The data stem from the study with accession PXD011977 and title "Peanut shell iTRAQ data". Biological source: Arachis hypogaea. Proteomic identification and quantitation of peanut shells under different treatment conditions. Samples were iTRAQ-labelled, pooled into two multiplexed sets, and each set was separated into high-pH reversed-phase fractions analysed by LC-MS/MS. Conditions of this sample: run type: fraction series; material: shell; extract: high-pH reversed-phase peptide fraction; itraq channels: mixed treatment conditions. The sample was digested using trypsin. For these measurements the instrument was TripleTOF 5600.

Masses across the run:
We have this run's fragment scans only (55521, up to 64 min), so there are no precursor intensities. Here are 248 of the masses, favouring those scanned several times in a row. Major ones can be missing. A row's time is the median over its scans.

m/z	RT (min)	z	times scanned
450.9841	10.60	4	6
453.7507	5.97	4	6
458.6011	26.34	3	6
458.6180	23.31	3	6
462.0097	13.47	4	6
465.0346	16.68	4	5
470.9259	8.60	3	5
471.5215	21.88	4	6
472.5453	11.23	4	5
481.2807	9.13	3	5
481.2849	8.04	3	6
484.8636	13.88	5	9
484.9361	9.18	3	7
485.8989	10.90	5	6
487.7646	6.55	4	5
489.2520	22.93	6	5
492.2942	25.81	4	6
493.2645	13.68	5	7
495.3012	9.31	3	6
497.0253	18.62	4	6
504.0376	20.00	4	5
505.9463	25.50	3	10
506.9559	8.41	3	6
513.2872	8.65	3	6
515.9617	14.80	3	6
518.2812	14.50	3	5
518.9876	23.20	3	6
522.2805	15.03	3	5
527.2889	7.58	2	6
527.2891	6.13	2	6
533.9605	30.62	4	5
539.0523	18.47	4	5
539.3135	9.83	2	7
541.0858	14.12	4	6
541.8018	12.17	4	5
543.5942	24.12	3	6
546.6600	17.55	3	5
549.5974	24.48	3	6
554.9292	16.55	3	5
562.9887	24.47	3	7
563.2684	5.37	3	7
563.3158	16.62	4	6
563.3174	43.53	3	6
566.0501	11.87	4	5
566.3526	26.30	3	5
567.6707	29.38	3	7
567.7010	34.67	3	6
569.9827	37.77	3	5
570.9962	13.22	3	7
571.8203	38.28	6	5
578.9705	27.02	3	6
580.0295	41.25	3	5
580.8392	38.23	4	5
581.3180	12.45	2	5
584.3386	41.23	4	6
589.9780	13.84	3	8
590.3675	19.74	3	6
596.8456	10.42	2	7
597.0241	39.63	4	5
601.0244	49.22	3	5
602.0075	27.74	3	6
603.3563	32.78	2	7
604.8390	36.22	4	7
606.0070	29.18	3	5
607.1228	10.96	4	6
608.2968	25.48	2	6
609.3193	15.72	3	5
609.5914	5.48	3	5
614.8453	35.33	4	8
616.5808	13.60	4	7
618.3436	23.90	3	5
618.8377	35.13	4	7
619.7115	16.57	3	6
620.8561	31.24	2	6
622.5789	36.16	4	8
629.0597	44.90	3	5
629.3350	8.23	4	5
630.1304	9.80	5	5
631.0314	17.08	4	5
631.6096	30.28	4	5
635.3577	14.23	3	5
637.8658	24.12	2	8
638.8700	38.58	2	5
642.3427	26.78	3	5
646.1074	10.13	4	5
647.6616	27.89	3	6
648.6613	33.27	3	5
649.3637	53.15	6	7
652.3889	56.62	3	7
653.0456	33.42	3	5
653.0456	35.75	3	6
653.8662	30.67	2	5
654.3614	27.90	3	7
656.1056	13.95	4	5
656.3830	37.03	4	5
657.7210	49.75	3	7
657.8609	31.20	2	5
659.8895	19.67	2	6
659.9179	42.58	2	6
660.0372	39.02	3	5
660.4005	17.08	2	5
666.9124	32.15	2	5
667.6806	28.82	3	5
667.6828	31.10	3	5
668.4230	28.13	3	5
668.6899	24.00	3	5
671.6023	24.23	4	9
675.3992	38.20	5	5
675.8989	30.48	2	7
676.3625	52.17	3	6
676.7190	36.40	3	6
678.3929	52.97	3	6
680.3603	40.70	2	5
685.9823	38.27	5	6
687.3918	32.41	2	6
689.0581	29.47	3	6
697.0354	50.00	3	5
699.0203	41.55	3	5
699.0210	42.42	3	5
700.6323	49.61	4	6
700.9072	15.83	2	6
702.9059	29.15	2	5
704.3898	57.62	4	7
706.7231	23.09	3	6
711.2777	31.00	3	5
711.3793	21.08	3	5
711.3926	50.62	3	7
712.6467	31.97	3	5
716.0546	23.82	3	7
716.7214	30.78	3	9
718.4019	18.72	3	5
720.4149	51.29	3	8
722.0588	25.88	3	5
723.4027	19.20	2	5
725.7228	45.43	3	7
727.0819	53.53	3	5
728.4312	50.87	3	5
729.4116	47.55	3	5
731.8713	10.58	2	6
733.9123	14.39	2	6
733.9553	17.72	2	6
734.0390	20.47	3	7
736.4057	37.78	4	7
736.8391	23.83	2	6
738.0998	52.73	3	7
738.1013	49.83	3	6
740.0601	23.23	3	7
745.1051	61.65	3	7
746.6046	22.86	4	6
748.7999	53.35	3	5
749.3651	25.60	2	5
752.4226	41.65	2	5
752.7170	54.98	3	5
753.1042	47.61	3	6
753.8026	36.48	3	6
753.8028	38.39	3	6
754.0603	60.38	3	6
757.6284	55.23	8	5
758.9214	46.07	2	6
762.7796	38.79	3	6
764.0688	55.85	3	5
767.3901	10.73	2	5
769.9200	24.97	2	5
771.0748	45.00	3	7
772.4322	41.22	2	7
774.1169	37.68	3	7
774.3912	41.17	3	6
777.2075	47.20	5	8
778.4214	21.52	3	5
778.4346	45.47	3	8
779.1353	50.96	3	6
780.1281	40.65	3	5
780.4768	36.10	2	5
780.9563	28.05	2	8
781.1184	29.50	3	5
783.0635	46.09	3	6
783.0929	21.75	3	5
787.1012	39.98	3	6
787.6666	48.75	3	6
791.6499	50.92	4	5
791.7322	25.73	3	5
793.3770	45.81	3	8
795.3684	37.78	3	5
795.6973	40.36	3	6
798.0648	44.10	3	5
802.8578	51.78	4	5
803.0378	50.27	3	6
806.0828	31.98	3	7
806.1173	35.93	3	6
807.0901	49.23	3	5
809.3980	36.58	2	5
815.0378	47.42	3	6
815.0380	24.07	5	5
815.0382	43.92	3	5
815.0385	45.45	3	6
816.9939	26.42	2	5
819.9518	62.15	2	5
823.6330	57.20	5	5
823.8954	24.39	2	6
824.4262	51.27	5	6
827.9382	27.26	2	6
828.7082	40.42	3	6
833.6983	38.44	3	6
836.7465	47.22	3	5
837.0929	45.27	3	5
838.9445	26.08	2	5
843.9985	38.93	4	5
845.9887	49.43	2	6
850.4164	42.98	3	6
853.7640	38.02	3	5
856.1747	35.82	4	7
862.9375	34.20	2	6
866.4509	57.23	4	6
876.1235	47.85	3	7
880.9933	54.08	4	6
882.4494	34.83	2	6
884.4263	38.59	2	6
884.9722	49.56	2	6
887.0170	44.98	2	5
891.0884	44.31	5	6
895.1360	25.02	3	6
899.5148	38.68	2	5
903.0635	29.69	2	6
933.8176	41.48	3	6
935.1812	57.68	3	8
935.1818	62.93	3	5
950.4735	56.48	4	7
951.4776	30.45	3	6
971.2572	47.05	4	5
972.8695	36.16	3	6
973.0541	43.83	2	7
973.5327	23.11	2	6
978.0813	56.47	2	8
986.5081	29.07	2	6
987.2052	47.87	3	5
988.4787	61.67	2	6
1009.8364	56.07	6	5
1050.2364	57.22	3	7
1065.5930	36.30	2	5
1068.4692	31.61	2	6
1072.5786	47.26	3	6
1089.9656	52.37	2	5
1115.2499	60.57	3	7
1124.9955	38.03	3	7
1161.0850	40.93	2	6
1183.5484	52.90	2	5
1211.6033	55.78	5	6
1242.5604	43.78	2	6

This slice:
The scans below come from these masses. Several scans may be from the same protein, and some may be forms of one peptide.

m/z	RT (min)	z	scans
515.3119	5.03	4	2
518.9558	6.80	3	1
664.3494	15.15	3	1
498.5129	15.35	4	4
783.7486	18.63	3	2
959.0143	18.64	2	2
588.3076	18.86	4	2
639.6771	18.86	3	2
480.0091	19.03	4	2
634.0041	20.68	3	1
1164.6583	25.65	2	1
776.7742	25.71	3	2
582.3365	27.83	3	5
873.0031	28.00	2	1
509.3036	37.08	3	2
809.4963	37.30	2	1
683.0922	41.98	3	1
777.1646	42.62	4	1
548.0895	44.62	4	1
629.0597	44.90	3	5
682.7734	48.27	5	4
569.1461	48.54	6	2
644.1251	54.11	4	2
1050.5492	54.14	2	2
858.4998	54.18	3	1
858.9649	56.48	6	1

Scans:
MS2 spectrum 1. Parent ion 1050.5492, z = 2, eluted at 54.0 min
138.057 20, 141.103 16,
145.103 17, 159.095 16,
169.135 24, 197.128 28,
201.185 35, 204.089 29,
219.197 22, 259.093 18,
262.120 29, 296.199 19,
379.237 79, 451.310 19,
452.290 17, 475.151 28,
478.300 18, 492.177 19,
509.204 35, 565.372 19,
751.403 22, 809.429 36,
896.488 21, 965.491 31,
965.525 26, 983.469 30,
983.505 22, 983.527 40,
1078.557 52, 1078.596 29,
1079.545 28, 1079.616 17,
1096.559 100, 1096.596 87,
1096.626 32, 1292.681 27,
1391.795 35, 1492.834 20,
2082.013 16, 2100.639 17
Interpreted peaks:
509.204,y4
452.290,b1
565.372,b2
809.429,b4
896.488,b5
983.505,b6
1096.596,b7
1391.795,b10
1492.834,b11
492.177,y4-NH3
965.491,b6-H2O
1078.596,b7-H2O
296.199,PVV internal
Peptide call: [+304.2054]-FIEDSSIPVVTVFNND, probability 0.99
Protein: Protein disulfide-isomerase (Ahy_A07g033739, A0A445C9Y8)

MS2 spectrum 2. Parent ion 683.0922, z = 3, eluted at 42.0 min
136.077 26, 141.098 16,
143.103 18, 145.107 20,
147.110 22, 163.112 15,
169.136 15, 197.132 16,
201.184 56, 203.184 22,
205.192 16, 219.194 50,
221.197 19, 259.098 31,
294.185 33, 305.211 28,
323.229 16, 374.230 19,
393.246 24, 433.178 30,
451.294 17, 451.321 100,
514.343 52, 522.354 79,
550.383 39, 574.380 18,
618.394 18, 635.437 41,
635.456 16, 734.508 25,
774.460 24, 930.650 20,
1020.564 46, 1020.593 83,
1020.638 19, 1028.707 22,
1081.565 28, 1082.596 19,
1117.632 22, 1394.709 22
Interpreted peaks:
451.321,y1
522.354,y2
635.437,y3
734.508,y4
514.343,y7^2+
1020.593,b7
1117.632,b8
774.460,b5-H2O
393.246,PPVV internal
305.211,tag ion
Peptide call: [+304.2054]-SILSSLDPPVVLAK[+304.2054], probability 0.90
Protein: Protein disulfide-isomerase (Ahy_A07g033739, A0A445C9Y8)

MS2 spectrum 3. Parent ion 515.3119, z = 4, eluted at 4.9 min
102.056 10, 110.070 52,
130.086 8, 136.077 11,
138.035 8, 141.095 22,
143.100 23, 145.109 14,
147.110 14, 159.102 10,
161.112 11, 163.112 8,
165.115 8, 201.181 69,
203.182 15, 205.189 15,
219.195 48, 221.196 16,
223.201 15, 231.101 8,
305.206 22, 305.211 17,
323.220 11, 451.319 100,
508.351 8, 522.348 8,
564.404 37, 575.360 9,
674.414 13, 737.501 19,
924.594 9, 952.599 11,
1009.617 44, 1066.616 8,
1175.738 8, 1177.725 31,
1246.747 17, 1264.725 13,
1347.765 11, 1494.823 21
Interpreted peaks:
451.319,y1
564.404,y2
737.501,b1
952.599,b3
1009.617,b4
1177.725,b6
1264.725,b7
1494.823,b9
1246.747,b7-H2O
1347.765,b8-H2O
924.594,a3
102.056,imm(E)
305.211,tag ion
Peptide call: [+304.2054]-K[+304.2054]QSGPASTEIK[+304.2054], probability 0.99
Protein: Protein disulfide-isomerase (Ahy_A07g033739, A0A445C9Y8)

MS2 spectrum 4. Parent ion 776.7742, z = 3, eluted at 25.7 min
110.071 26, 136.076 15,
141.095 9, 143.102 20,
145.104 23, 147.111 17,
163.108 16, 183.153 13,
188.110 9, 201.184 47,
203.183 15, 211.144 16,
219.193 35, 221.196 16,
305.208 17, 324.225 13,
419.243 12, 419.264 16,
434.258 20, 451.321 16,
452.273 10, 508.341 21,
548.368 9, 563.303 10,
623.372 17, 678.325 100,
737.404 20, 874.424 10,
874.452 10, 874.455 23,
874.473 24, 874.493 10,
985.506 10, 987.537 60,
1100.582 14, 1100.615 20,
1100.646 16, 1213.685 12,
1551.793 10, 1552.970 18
Interpreted peaks:
451.321,y1
508.341,y2
623.372,y3
737.404,y4
874.473,y5
434.258,b1
563.303,b2
678.325,b3
874.452,b5
987.537,b6
1100.615,b7
985.506,y6-NH3
211.144,PL internal
110.071,imm(H)
Peptide call: [+304.2054]-EEDVPLIIIQHNDGK[+304.2054], probability 0.99
Protein: Protein disulfide-isomerase (Ahy_A07g033739, A0A445C9Y8)

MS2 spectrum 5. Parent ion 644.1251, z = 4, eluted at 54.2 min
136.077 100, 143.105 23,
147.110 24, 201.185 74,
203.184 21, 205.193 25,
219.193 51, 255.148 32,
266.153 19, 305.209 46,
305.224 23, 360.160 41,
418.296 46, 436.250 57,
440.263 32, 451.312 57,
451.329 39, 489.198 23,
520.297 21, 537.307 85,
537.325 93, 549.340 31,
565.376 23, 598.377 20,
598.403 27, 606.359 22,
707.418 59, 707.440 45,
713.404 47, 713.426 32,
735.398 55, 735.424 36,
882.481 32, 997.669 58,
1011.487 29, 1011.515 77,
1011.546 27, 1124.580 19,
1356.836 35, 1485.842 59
Interpreted peaks:
451.312,y1
598.377,y2
713.404,y3
418.296,b1
565.376,b2
997.669,b3
1356.836,b6
1485.842,b7
489.198,PFDE internal
136.077,imm(Y)
305.209,tag ion
Peptide call: [+304.2054]-LFK[+304.2054]PFDELYVDFK[+304.2054], probability 0.99
Protein: Protein disulfide-isomerase (Ahy_A07g033739, A0A445C9Y8)

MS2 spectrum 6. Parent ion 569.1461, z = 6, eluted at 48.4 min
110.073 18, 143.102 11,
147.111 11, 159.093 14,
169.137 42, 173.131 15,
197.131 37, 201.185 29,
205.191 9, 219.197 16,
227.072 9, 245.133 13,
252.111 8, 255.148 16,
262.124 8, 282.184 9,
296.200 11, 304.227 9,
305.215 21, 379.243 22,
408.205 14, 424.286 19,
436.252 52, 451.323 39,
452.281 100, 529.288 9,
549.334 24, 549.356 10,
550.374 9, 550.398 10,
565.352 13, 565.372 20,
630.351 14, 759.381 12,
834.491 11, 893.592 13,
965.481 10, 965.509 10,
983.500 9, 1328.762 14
Compared with scan 1, the neutral mass is about 1309.75 Da heavier. Recurring here: scan 1's b1, b2 and b6.
Interpreted peaks:
451.323,y1
550.398,y2
893.592,y5
1328.762,y9
452.281,b1
565.372,b2
983.500,b6
965.481,b6-H2O
424.286,a1
296.200,PVV internal
110.073,imm(H)
305.215,tag ion
Peptide call: [+304.2054]-FIEDSSIPVVTVFNNDPSNHPFVVK[+304.2054], probability 0.90
Protein: Protein disulfide-isomerase (Ahy_A07g033739, A0A445C9Y8)

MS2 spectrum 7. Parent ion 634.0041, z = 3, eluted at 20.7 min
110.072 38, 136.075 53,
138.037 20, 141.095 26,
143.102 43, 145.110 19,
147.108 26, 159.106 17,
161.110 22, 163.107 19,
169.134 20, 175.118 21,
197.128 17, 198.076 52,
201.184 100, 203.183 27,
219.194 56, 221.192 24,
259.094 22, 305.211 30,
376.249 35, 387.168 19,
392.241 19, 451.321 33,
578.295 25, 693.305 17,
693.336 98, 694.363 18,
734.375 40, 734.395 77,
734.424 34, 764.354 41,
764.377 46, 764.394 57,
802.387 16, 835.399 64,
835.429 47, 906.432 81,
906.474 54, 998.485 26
Interpreted peaks:
451.321,y1
734.395,y4
392.241,b1
693.336,b4
764.377,b5
835.399,b6
906.432,b7
305.211,tag ion
Peptide call: [+304.2054]-SADDAAAFIGEN[-17.0265]K[+304.2054], probability 0.70
Protein: Protein disulfide-isomerase (Ahy_A07g033739, A0A445C9Y8), if the peptide is right

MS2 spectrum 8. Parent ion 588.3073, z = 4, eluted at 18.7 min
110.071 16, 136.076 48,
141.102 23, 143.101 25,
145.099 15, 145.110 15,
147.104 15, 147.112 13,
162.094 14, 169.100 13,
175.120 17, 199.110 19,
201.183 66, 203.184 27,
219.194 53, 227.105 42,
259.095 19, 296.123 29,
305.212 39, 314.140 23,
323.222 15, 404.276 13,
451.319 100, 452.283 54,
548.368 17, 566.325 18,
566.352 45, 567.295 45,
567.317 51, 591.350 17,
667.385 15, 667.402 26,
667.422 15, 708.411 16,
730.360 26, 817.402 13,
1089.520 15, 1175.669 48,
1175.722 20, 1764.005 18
Interpreted peaks:
451.319,y1
566.352,y2
667.385,y3
452.283,b1
567.317,b2
730.360,b3
817.402,b4
1089.520,b7
136.076,imm(Y)
305.212,tag ion
Peptide call: [+304.2054]-FN[+0.9840]YSSGQPAPESITDK[+304.2054], probability 0.95
Protein: phosphoglucomutase (alpha-D-glucose-1,6-bisphosphate-dependent) (DS421_19g675230, A0A6B9VF09)

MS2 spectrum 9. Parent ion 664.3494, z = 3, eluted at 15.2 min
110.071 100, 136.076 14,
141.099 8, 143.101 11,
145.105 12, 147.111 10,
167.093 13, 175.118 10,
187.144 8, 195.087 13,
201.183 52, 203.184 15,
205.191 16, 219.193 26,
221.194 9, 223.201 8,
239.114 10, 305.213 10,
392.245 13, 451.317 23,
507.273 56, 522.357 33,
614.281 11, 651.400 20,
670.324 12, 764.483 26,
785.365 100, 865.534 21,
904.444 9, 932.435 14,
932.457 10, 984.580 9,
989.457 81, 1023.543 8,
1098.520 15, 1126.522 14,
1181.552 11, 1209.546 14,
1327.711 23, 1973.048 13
Interpreted peaks:
451.317,y1
522.357,y2
651.400,y3
764.483,y4
865.534,y5
392.245,b1
507.273,b2
785.365,b4
932.435,b5
989.457,b6
1126.522,b7
614.281,b8^2+
984.580,y6-H2O
1209.546,b8-H2O
904.444,a5
1098.520,a7
167.093,GH-CO internal
195.087,GH internal
239.114,HT internal
110.071,imm(H)
136.076,imm(Y)
305.213,tag ion
Peptide call: [+304.2054]-SDYDFGHTLEAK[+304.2054], probability 0.99
Protein: Protein disulfide-isomerase (Ahy_A07g033739, A0A445C9Y8)

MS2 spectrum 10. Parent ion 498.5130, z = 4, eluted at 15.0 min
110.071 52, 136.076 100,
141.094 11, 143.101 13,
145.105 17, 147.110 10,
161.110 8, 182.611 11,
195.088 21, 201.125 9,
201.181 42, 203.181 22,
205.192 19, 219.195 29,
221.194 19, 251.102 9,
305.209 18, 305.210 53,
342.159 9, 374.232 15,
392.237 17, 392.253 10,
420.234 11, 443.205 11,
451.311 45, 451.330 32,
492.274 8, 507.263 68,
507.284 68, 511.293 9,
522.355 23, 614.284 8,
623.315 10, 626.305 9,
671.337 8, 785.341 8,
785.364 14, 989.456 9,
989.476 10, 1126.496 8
Same neutral mass as scan 9, in a different charge state and at about the same time. Shared peaks include that scan's b2, b4, b6, b8^2+, y1 and y2.
Interpreted peaks:
451.311,y1
522.355,y2
507.263,b2
785.364,b4
989.456,b6
1126.496,b7
614.284,b8^2+
374.232,y4-NH3^2+
342.159,FGH internal
443.205,FGHT internal
110.071,imm(H)
136.076,imm(Y)
305.210,tag ion
Peptide call: [+304.2054]-SDYDFGHTLEAK[+304.2054], probability 0.99
Protein: Protein disulfide-isomerase (Ahy_A07g033739, A0A445C9Y8)

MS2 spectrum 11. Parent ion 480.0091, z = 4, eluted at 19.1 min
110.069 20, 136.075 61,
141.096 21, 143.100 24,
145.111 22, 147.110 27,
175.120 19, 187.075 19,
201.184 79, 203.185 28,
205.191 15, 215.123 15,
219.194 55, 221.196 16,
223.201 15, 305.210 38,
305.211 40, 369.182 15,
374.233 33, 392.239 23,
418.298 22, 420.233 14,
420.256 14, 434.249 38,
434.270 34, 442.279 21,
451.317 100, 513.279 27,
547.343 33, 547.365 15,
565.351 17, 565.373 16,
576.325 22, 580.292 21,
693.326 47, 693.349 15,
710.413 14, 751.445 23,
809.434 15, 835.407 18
Interpreted peaks:
451.317,y1
565.351,y2
392.239,b1
693.326,b4
835.407,b6
547.343,y2-H2O
305.210,tag ion
Peptide call: [+304.2054]-SADDAAAFIGENK[+304.2054], probability 0.90
Protein: Protein disulfide-isomerase (Ahy_A07g033739, A0A445C9Y8)

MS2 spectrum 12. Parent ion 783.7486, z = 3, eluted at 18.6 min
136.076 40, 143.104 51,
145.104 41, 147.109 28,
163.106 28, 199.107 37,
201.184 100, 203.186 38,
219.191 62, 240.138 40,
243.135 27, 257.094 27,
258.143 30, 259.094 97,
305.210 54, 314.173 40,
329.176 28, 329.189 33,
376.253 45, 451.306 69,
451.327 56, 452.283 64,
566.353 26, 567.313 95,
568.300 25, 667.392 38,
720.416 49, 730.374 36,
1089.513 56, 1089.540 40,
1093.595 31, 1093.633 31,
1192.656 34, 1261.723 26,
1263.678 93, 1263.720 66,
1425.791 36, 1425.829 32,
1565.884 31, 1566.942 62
Relative to scan 8, this peptide measures about 0.98 Da lighter. Recurring here: scan 8's b1, y1, y2 and y3.
Interpreted peaks:
451.327,y1
566.353,y2
667.392,y3
1093.595,y7
452.283,b1
136.076,imm(Y)
Peptide call: [+304.2054]-FNYSSGQPAPESITDK[+304.2054], probability 0.90
Protein: phosphoglucomutase (alpha-D-glucose-1,6-bisphosphate-dependent) (DS421_19g675230, A0A6B9VF09)

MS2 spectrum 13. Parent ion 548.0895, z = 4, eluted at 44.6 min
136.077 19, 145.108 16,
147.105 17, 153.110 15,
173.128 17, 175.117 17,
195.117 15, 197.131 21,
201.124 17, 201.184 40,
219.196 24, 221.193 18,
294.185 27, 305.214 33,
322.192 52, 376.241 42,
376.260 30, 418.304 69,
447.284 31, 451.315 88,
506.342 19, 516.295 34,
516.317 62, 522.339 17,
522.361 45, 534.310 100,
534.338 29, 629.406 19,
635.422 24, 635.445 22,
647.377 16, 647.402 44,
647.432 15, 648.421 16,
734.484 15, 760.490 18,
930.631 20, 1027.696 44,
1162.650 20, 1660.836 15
Compared with scan 2, this peptide measures about 142.07 Da heavier. Shared peaks include scan 2's y1, y2 and y3. Moved by the same mass: that scan's b7 to 1162.650 (b9 here).
Interpreted peaks:
451.315,y1
522.361,y2
635.445,y3
930.631,y6
1027.696,y7
447.284,b2
534.310,b3
647.402,b4
760.490,b5
1162.650,b9
516.317,b3-H2O
173.128,SI-CO internal
201.124,SI internal
305.214,tag ion
Peptide call: [+304.2054]-AASILSSLDPPVVLAK[+304.2054], probability 0.99
Protein: Protein disulfide-isomerase (Ahy_A07g033739, A0A445C9Y8)

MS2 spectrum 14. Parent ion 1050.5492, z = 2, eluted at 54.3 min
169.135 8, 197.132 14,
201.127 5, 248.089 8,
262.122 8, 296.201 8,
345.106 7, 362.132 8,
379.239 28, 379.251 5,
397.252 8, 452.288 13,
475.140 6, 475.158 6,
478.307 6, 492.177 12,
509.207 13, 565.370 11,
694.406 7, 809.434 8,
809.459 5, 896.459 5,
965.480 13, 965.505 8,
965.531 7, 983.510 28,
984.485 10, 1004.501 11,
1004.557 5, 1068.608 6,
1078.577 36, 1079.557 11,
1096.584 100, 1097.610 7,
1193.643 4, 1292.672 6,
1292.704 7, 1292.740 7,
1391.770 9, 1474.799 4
The same precursor as scan 1 and at about the same time. The peaks in common include that scan's b1, b2, b4, b6, b7, b10 and y4.
Interpreted peaks:
248.089,y2
362.132,y3
509.207,y4
1004.501,y9
452.288,b1
565.370,b2
694.406,b3
809.434,b4
896.459,b5
983.510,b6
1096.584,b7
1193.643,b8
1292.704,b9
1391.770,b10
345.106,y3-NH3
492.177,y4-NH3
965.480,b6-H2O
1078.577,b7-H2O
1474.799,b11-H2O
Peptide call: [+304.2054]-FIEDSSIPVVTVFNND, probability 0.99
Protein: Protein disulfide-isomerase (Ahy_A07g033739, A0A445C9Y8)

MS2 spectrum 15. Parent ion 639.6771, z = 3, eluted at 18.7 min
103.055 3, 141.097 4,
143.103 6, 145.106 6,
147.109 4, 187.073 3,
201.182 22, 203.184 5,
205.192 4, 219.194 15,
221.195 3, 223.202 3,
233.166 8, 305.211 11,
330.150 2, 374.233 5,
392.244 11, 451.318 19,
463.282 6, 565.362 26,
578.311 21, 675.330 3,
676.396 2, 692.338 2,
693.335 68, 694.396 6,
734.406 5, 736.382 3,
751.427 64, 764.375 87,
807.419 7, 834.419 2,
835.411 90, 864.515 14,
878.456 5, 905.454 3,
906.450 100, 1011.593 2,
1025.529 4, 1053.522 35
Same neutral mass as scan 11, at another charge and at about the same time. Shared peaks include that scan's b1, b4, b6, y1 and y2.
Interpreted peaks:
451.318,y1
565.362,y2
751.427,y4
864.515,y5
392.244,b1
463.282,b2
578.311,b3
693.335,b4
764.375,b5
835.411,b6
906.450,b7
1053.522,b8
676.396,y3-H2O
734.406,y4-NH3
675.330,b4-H2O
736.382,a5
807.419,a6
878.456,a7
1025.529,a8
187.073,AD internal
305.211,tag ion
Peptide call: [+304.2054]-SADDAAAFIGENK[+304.2054], probability 0.99
Protein: Protein disulfide-isomerase (Ahy_A07g033739, A0A445C9Y8)

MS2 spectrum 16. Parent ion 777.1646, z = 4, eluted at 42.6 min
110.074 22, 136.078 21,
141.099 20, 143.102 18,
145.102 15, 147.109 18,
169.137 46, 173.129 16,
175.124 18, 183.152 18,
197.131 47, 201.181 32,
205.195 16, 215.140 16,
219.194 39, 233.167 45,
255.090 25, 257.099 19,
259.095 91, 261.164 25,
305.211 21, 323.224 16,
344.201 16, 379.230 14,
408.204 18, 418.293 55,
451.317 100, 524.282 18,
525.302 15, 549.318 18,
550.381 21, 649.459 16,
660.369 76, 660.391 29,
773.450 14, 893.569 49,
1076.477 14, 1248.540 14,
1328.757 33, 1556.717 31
Relative to scan 6, this peptide measures about 304.20 Da lighter. Shared peaks include that scan's y1 and y9. Shifted by that mass: scan 6's b2 to 261.164.
Interpreted peaks:
451.317,y1
550.381,y2
649.459,y3
893.569,y5
1328.757,y9
261.164,b2
233.167,a2
110.074,imm(H)
305.211,tag ion
Peptide call: FIEDSSIPVVTVFNNDPSNHPFVVK[+304.2054], probability 0.90
Protein: Protein disulfide-isomerase (Ahy_A07g033739, A0A445C9Y8)

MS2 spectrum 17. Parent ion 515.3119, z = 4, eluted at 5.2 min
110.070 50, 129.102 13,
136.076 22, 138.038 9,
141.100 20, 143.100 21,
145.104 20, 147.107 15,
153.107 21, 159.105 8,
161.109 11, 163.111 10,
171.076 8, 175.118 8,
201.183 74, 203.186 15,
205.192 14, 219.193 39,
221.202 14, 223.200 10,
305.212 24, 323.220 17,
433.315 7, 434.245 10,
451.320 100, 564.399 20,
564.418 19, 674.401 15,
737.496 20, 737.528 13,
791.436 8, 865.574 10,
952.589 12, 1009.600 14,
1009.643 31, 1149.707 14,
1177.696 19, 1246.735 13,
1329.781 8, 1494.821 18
The same precursor as scan 3 and at about the same time. Shared peaks include scan 3's b1, b3, b9, y1 and y2.
Interpreted peaks:
451.320,y1
564.399,y2
737.496,b1
865.574,b2
952.589,b3
1009.643,b4
1177.696,b6
1494.821,b9
1246.735,b7-H2O
674.401,b8-H2O^2+
1149.707,a6
305.212,tag ion
Peptide call: [+304.2054]-K[+304.2054]QSGPASTEIK[+304.2054], probability 0.99
Protein: Protein disulfide-isomerase (Ahy_A07g033739, A0A445C9Y8)

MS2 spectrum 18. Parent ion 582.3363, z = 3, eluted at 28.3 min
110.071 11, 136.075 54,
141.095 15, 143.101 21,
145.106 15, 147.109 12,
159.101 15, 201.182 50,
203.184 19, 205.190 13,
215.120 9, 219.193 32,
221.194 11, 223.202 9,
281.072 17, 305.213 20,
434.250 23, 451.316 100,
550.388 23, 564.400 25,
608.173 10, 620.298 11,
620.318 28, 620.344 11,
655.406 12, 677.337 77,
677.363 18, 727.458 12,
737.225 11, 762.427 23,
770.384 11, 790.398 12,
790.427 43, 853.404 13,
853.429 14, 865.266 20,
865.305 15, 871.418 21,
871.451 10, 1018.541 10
Interpreted peaks:
451.316,y1
564.400,y2
727.458,y3
434.250,b1
620.318,b3
677.337,b4
790.427,b5
1018.541,b7
762.427,a5
136.075,imm(Y)
305.213,tag ion
Peptide call: [+304.2054]-EADGIVEYLK[+304.2054], probability 0.99
Protein: Protein disulfide-isomerase (Ahy_A07g033739, A0A445C9Y8)

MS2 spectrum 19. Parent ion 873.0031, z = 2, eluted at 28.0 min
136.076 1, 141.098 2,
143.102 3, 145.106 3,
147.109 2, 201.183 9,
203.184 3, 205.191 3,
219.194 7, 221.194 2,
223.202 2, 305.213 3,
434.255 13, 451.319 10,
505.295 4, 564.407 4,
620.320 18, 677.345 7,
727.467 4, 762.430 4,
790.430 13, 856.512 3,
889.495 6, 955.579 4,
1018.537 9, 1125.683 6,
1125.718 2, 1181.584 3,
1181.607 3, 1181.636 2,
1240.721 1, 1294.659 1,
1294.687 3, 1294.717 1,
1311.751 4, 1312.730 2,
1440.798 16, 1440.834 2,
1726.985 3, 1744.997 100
Same neutral mass as scan 18, at another charge and at about the same time. The peaks in common include that scan's b1, b3, b4, b5, b7, y1, y2 and y3.
Interpreted peaks:
451.319,y1
564.407,y2
727.467,y3
856.512,y4
955.579,y5
1125.683,y7
1240.721,y8
1311.751,y9
434.255,b1
505.295,b2
620.320,b3
677.345,b4
790.430,b5
889.495,b6
1018.537,b7
1181.607,b8
1294.687,b9
1294.717,y9-NH3
762.430,a5
1744.997,precursor
136.076,imm(Y)
305.213,tag ion
Peptide call: [+304.2054]-EADGIVEYLK[+304.2054], probability 0.99
Protein: Protein disulfide-isomerase (Ahy_A07g033739, A0A445C9Y8)

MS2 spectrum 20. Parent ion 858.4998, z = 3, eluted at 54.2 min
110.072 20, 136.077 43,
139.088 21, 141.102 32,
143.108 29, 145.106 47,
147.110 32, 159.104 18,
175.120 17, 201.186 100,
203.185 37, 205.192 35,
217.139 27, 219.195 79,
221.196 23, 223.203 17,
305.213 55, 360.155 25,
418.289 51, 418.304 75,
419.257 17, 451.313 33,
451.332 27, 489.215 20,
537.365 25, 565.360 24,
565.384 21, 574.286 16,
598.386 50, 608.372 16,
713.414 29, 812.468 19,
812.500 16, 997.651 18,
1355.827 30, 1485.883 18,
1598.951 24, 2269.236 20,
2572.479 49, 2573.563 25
The same neutral mass as scan 5, in a different charge state and at about the same time. Recurring here: that scan's b1, b3, y1, y2 and y3.
Interpreted peaks:
451.313,y1
598.386,y2
713.414,y3
812.468,y4
418.304,b1
565.360,b2
997.651,b3
1485.883,b7
1598.951,b8
537.365,a2
360.155,PFD internal
136.077,imm(Y)
305.213,tag ion
Peptide call: [+304.2054]-LFK[+304.2054]PFDELYVDFK[+304.2054], probability 0.99
Protein: Protein disulfide-isomerase (Ahy_A07g033739, A0A445C9Y8)

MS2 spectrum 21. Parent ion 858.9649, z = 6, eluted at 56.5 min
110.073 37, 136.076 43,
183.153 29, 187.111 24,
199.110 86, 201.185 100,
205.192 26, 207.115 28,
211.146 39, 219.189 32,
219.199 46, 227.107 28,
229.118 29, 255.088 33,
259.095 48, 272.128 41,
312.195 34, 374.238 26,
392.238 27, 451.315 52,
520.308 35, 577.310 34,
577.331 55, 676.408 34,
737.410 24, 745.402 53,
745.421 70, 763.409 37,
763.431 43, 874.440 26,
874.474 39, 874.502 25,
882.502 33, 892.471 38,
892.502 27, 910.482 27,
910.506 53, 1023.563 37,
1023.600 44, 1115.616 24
Interpreted peaks:
451.315,y1
737.410,y4
874.474,y5
1115.616,y7
392.238,b1
520.308,b2
577.331,b3
763.431,b5
910.482,b6
1023.563,b7
874.502,y13-H2O^2+
745.421,b5-H2O
892.471,b6-H2O
882.502,a6
110.073,imm(H)
136.076,imm(Y)
Peptide call: [+304.2054]-SQGVSFLVGDVEASQGAFQYFGLK[+304.2054]EEDVPLIIIQHNDGK[+304.2054] as its M+1 isotope, probability 0.75; alternatively [+304.2054]-SQGVSFLVGDVEASQ[+0.9840]GAFQYFGLK[+304.2054]EEDVPLIIIQHNDGK[+304.2054], probability 0.05; alternatively [+304.2054]-SQGVSFLVGDVEASQGAFQ[+0.9840]YFGLK[+304.2054]EEDVPLIIIQHNDGK[+304.2054], probability 0.05
A deamidated peptide is hard to tell from a heavier isotope of the unmodified one.
Protein: Protein disulfide-isomerase (Ahy_A07g033739, A0A445C9Y8)

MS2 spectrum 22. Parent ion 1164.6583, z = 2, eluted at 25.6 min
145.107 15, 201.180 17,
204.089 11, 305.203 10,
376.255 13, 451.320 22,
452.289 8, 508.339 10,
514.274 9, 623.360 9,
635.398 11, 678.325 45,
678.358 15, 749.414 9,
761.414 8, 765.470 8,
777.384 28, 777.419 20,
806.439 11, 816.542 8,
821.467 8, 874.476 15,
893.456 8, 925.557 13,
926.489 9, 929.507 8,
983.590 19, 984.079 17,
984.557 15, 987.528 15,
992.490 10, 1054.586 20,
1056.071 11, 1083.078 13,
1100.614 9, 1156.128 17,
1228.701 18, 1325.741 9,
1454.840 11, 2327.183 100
The same neutral mass as scan 4, in a different charge state and at about the same time. The peaks in common include scan 4's b3, b6, b7, y1, y2, y3 and y5.
Interpreted peaks:
451.320,y1
508.339,y2
623.360,y3
874.476,y5
1228.701,y8
678.325,b3
777.384,b4
987.528,b6
1100.614,b7
1454.840,b10
1156.128,precursor-NH3^2+
Peptide call: [+304.2054]-EEDVPLIIIQHNDGK[+304.2054], probability 0.99
Protein: Protein disulfide-isomerase (Ahy_A07g033739, A0A445C9Y8)

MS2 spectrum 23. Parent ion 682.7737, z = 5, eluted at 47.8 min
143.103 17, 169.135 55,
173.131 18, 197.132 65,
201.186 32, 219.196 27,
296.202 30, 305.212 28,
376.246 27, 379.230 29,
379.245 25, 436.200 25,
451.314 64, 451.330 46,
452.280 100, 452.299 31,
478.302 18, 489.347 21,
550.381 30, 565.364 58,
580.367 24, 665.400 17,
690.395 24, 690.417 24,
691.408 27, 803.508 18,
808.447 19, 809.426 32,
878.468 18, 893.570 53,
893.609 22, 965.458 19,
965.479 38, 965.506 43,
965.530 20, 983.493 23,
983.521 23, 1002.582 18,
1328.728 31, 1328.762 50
Same neutral mass as scan 6, in a different charge state. Recurring here: scan 6's b1, b2, b6, y1 and y9.
Interpreted peaks:
451.314,y1
550.381,y2
893.570,y5
1328.762,y9
452.280,b1
565.364,b2
809.426,b4
983.493,b6
878.468,b5-H2O
965.479,b6-H2O
305.212,tag ion
Peptide call: [+304.2054]-FIEDSSIPVVTVFNNDPSNHPFVVK[+304.2054], probability 0.90
Protein: Protein disulfide-isomerase (Ahy_A07g033739, A0A445C9Y8)

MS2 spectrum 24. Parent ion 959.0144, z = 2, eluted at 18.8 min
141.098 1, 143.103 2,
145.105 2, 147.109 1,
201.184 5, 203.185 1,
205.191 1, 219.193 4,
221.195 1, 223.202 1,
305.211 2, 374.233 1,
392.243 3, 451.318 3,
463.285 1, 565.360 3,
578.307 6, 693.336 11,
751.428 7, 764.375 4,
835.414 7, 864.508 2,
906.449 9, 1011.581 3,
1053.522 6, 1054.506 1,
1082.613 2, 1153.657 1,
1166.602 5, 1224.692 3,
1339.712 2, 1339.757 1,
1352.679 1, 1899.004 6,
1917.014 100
Same neutral mass as scan 15, at another charge and at about the same time. Shared peaks include that scan's b5, b6, b7, b8, y1, y2, y4 and y5.
Interpreted peaks:
451.318,y1
565.360,y2
751.428,y4
864.508,y5
1011.581,y6
1082.613,y7
1153.657,y8
1224.692,y9
1339.712,y10
392.243,b1
463.285,b2
578.307,b3
693.336,b4
764.375,b5
835.414,b6
906.449,b7
1053.522,b8
1166.602,b9
1352.679,b11
1917.014,precursor
305.211,tag ion
Peptide call: [+304.2054]-SADDAAAFIGENK[+304.2054], probability 0.99
Protein: Protein disulfide-isomerase (Ahy_A07g033739, A0A445C9Y8)

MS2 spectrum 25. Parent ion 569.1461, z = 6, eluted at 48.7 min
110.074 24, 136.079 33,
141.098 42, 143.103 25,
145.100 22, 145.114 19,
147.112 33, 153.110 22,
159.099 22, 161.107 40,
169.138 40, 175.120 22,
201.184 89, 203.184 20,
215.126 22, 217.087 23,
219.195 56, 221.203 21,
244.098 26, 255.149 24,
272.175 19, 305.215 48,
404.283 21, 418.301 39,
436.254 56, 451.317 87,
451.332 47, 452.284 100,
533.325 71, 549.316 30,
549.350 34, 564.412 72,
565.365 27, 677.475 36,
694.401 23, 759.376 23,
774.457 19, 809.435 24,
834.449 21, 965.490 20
Same precursor as scan 6 and at about the same time. The peaks in common include scan 6's b1, b2 and y1.
Interpreted peaks:
451.317,y1
452.284,b1
565.365,b2
694.401,b3
809.435,b4
965.490,b6-H2O
305.215,tag ion
Peptide call: [+304.2054]-FIEDSSIPVVTVFNNDPSNHPFVVK[+304.2054], probability 0.60
Protein: Protein disulfide-isomerase (Ahy_A07g033739, A0A445C9Y8), if the peptide is right

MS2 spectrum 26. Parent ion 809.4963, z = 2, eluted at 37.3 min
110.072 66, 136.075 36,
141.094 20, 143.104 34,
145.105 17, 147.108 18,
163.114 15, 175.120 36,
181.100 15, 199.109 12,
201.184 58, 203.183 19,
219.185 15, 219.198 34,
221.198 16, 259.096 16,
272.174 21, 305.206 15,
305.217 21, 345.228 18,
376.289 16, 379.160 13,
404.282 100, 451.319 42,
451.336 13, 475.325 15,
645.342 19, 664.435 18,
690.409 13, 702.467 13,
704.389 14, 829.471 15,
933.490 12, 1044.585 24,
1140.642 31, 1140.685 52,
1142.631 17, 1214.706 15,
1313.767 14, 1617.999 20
Interpreted peaks:
451.319,y1
1214.706,y7
404.282,b1
664.435,b3
376.289,a1
Peptide call: [+304.2054]-VFIQVFEK[+304.2054], probability 0.80; alternatively [+304.2054]-VFLQVFEK[+304.2054], probability 0.05
Leucine and isoleucine cannot be told apart here.
Protein: Bet v I/Major latex protein domain-containing protein (Ahy_B07g088139, A0A444YDS6)

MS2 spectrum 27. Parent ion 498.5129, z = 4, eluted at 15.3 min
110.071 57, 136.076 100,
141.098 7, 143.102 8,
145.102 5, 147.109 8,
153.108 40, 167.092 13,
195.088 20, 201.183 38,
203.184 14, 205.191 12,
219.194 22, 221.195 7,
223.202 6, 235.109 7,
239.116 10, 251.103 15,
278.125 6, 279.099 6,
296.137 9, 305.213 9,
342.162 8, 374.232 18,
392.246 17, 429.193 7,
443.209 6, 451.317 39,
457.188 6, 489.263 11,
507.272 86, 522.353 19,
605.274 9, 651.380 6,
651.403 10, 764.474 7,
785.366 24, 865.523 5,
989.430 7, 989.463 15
Same precursor as scan 10 and at about the same time. Shared peaks include scan 10's b2, b4, b6, y1 and y2.
Interpreted peaks:
451.317,y1
522.353,y2
651.403,y3
764.474,y4
865.523,y5
392.246,b1
507.272,b2
785.366,b4
989.463,b6
374.232,y4-NH3^2+
489.263,b2-H2O
605.274,b8-H2O^2+
167.092,GH-CO internal
195.088,GH internal
239.116,HT internal
251.103,DY-CO internal
278.125,GHT-H2O internal
279.099,DY internal
296.137,GHT internal
110.071,imm(H)
136.076,imm(Y)
305.213,tag ion
Peptide call: [+304.2054]-SDYDFGHTLEAK[+304.2054], probability 0.99
Protein: Protein disulfide-isomerase (Ahy_A07g033739, A0A445C9Y8)

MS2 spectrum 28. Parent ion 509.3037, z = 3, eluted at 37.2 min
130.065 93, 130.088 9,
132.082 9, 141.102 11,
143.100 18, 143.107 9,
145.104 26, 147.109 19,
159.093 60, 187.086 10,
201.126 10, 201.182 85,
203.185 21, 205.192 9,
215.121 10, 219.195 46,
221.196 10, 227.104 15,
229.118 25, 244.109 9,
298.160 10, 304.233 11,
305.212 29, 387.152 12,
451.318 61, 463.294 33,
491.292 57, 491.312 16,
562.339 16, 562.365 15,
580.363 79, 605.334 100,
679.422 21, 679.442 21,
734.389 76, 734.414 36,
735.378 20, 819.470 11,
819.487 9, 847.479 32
Interpreted peaks:
451.318,y1
580.363,y2
679.422,y3
491.292,b1
734.389,b3
847.479,b4
463.294,a1
159.093,imm(W)
305.212,tag ion
Peptide call: [+304.2054]-WWGLVEK[+304.2054], probability 0.75; alternatively [+304.2054]-WWGIVEK[+304.2054], probability 0.20
Leucine and isoleucine cannot be told apart here.
Protein: mannosyl-glycoprotein endo-beta-N-acetylglucosaminidase (Ahy_B07g088062, A0A444YDK8)

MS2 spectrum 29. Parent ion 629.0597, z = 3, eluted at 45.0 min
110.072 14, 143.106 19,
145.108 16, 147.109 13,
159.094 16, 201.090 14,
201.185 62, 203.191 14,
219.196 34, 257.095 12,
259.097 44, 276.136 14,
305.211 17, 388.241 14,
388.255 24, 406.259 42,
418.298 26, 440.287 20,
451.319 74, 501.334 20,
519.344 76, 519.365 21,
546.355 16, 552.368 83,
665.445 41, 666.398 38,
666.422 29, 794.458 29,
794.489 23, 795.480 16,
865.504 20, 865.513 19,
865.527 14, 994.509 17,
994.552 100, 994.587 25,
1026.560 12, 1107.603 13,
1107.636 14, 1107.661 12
Interpreted peaks:
451.319,y1
552.368,y2
665.445,y3
546.355,y7^2+
406.259,b1
519.344,b2
666.422,b3
794.458,b4
865.504,b5
994.552,b6
1107.636,b7
501.334,b2-H2O
276.136,FQ internal
305.211,tag ion
Peptide call: [+304.2054]-TIFQAELLLTK[+304.2054], probability 0.99
Protein: mannosyl-glycoprotein endo-beta-N-acetylglucosaminidase (Ahy_B07g088062, A0A444YDK8)

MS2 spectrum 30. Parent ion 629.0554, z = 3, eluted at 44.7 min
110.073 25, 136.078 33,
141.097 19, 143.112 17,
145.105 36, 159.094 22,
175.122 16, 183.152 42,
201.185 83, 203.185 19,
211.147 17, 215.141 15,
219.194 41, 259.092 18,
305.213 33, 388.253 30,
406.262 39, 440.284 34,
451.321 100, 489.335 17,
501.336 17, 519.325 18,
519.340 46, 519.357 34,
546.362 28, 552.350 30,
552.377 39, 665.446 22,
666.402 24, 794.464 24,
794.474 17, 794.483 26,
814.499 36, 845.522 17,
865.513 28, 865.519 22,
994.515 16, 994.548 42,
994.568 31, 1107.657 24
The same precursor as scan 29 and at about the same time. The peaks in common include that scan's b2, b4, b5, b6, b7, y1, y3 and y7^2+.
Interpreted peaks:
451.321,y1
665.446,y3
546.362,y7^2+
406.262,b1
519.340,b2
666.402,b3
794.474,b4
865.513,b5
994.548,b6
1107.657,b7
501.336,b2-H2O
305.213,tag ion
Peptide call: [+304.2054]-TIFQAELLLTK[+304.2054], probability 0.99
Protein: mannosyl-glycoprotein endo-beta-N-acetylglucosaminidase (Ahy_B07g088062, A0A444YDK8)

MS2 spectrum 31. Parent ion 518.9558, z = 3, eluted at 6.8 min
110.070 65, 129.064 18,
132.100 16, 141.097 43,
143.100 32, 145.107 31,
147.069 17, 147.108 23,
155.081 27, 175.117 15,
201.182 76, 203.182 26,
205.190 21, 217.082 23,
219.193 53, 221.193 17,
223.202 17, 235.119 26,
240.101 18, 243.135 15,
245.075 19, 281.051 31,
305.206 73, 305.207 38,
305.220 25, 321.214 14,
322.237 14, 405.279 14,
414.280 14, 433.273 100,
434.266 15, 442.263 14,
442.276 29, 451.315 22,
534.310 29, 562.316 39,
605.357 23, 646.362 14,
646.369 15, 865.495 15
Interpreted peaks:
132.100,y1
865.495,y5
433.273,b1
562.316,b2
243.135,y2-H2O
405.279,a1
534.310,a2
605.357,GK[+304.2054]D internal
Peptide call: [+304.2054]-QEQGK[+304.2054]DEL, probability 0.98
Protein: Protein disulfide-isomerase (Ahy_A07g033739, A0A445C9Y8)

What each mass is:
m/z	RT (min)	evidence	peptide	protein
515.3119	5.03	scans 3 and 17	[+304.2054]-K[+304.2054]QSGPASTEIK[+304.2054]	Protein disulfide-isomerase (A0A445C9Y8)
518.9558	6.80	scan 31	[+304.2054]-QEQGK[+304.2054]DEL	Protein disulfide-isomerase (A0A445C9Y8)
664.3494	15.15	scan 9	[+304.2054]-SDYDFGHTLEAK[+304.2054]	Protein disulfide-isomerase (A0A445C9Y8)
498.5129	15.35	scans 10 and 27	[+304.2054]-SDYDFGHTLEAK[+304.2054]	Protein disulfide-isomerase (A0A445C9Y8)
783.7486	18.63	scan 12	[+304.2054]-FNYSSGQPAPESITDK[+304.2054]	phosphoglucomutase (alpha-D-glucose-1,6-bisphosphate-dependent) (A0A6B9VF09)
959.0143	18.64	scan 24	[+304.2054]-SADDAAAFIGENK[+304.2054]	Protein disulfide-isomerase (A0A445C9Y8)
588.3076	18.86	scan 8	[+304.2054]-FN[+0.9840]YSSGQPAPESITDK[+304.2054]	phosphoglucomutase (alpha-D-glucose-1,6-bisphosphate-dependent) (A0A6B9VF09)
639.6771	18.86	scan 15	[+304.2054]-SADDAAAFIGENK[+304.2054]	Protein disulfide-isomerase (A0A445C9Y8)
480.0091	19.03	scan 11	[+304.2054]-SADDAAAFIGENK[+304.2054]	Protein disulfide-isomerase (A0A445C9Y8)
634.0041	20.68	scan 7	[+304.2054]-SADDAAAFIGEN[-17.0265]K[+304.2054] (uncertain)	Protein disulfide-isomerase (A0A445C9Y8), if the peptide is right
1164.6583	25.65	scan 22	[+304.2054]-EEDVPLIIIQHNDGK[+304.2054]	Protein disulfide-isomerase (A0A445C9Y8)
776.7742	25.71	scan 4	[+304.2054]-EEDVPLIIIQHNDGK[+304.2054]	Protein disulfide-isomerase (A0A445C9Y8)
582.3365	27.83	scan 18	[+304.2054]-EADGIVEYLK[+304.2054]	Protein disulfide-isomerase (A0A445C9Y8)
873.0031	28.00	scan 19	[+304.2054]-EADGIVEYLK[+304.2054]	Protein disulfide-isomerase (A0A445C9Y8)
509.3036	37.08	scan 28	[+304.2054]-WWGLVEK[+304.2054] (I or L uncertain)	mannosyl-glycoprotein endo-beta-N-acetylglucosaminidase (A0A444YDK8)
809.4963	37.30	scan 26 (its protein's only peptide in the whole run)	[+304.2054]-VFIQVFEK[+304.2054] (I or L uncertain)	Bet v I/Major latex protein domain-containing protein (A0A444YDS6) (rests on one peptide)
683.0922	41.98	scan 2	[+304.2054]-SILSSLDPPVVLAK[+304.2054]	Protein disulfide-isomerase (A0A445C9Y8)
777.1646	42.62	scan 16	FIEDSSIPVVTVFNNDPSNHPFVVK[+304.2054]	Protein disulfide-isomerase (A0A445C9Y8)
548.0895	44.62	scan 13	[+304.2054]-AASILSSLDPPVVLAK[+304.2054]	Protein disulfide-isomerase (A0A445C9Y8)
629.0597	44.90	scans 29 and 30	[+304.2054]-TIFQAELLLTK[+304.2054]	mannosyl-glycoprotein endo-beta-N-acetylglucosaminidase (A0A444YDK8)
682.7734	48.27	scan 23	[+304.2054]-FIEDSSIPVVTVFNNDPSNHPFVVK[+304.2054]	Protein disulfide-isomerase (A0A445C9Y8)
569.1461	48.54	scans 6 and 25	[+304.2054]-FIEDSSIPVVTVFNNDPSNHPFVVK[+304.2054]	Protein disulfide-isomerase (A0A445C9Y8)
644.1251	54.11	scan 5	[+304.2054]-LFK[+304.2054]PFDELYVDFK[+304.2054]	Protein disulfide-isomerase (A0A445C9Y8)
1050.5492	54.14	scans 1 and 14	[+304.2054]-FIEDSSIPVVTVFNND	Protein disulfide-isomerase (A0A445C9Y8)
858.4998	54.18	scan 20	[+304.2054]-LFK[+304.2054]PFDELYVDFK[+304.2054]	Protein disulfide-isomerase (A0A445C9Y8)
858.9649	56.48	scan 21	[+304.2054]-SQGVSFLVGDVEASQGAFQYFGLK[+304.2054]EEDVPLIIIQHNDGK[+304.2054] as its M+1 isotope (uncertain)	Protein disulfide-isomerase (A0A445C9Y8)

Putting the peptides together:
- Scans 1, 2, 3, 4, 5, 6, 9, 10, 11, 13, 14, 15, 16, 17, 18, 19, 20, 21, 22, 23, 24, 27 and 31: 12 peptides of Protein disulfide-isomerase (Ahy_A07g033739, A0A445C9Y8). These scans cover residues 76-91, 132-165, 192-203, 219-231, 241-265, 301-339 and 502-509 of its 509 residues. Scans 7 and 25 may belong here too.
- Scans 28, 29 and 30: 2 peptides of mannosyl-glycoprotein endo-beta-N-acetylglucosaminidase (Ahy_B07g088062, A0A444YDK8). These scans cover residues 804-810 and 902-912 of its 1145 residues.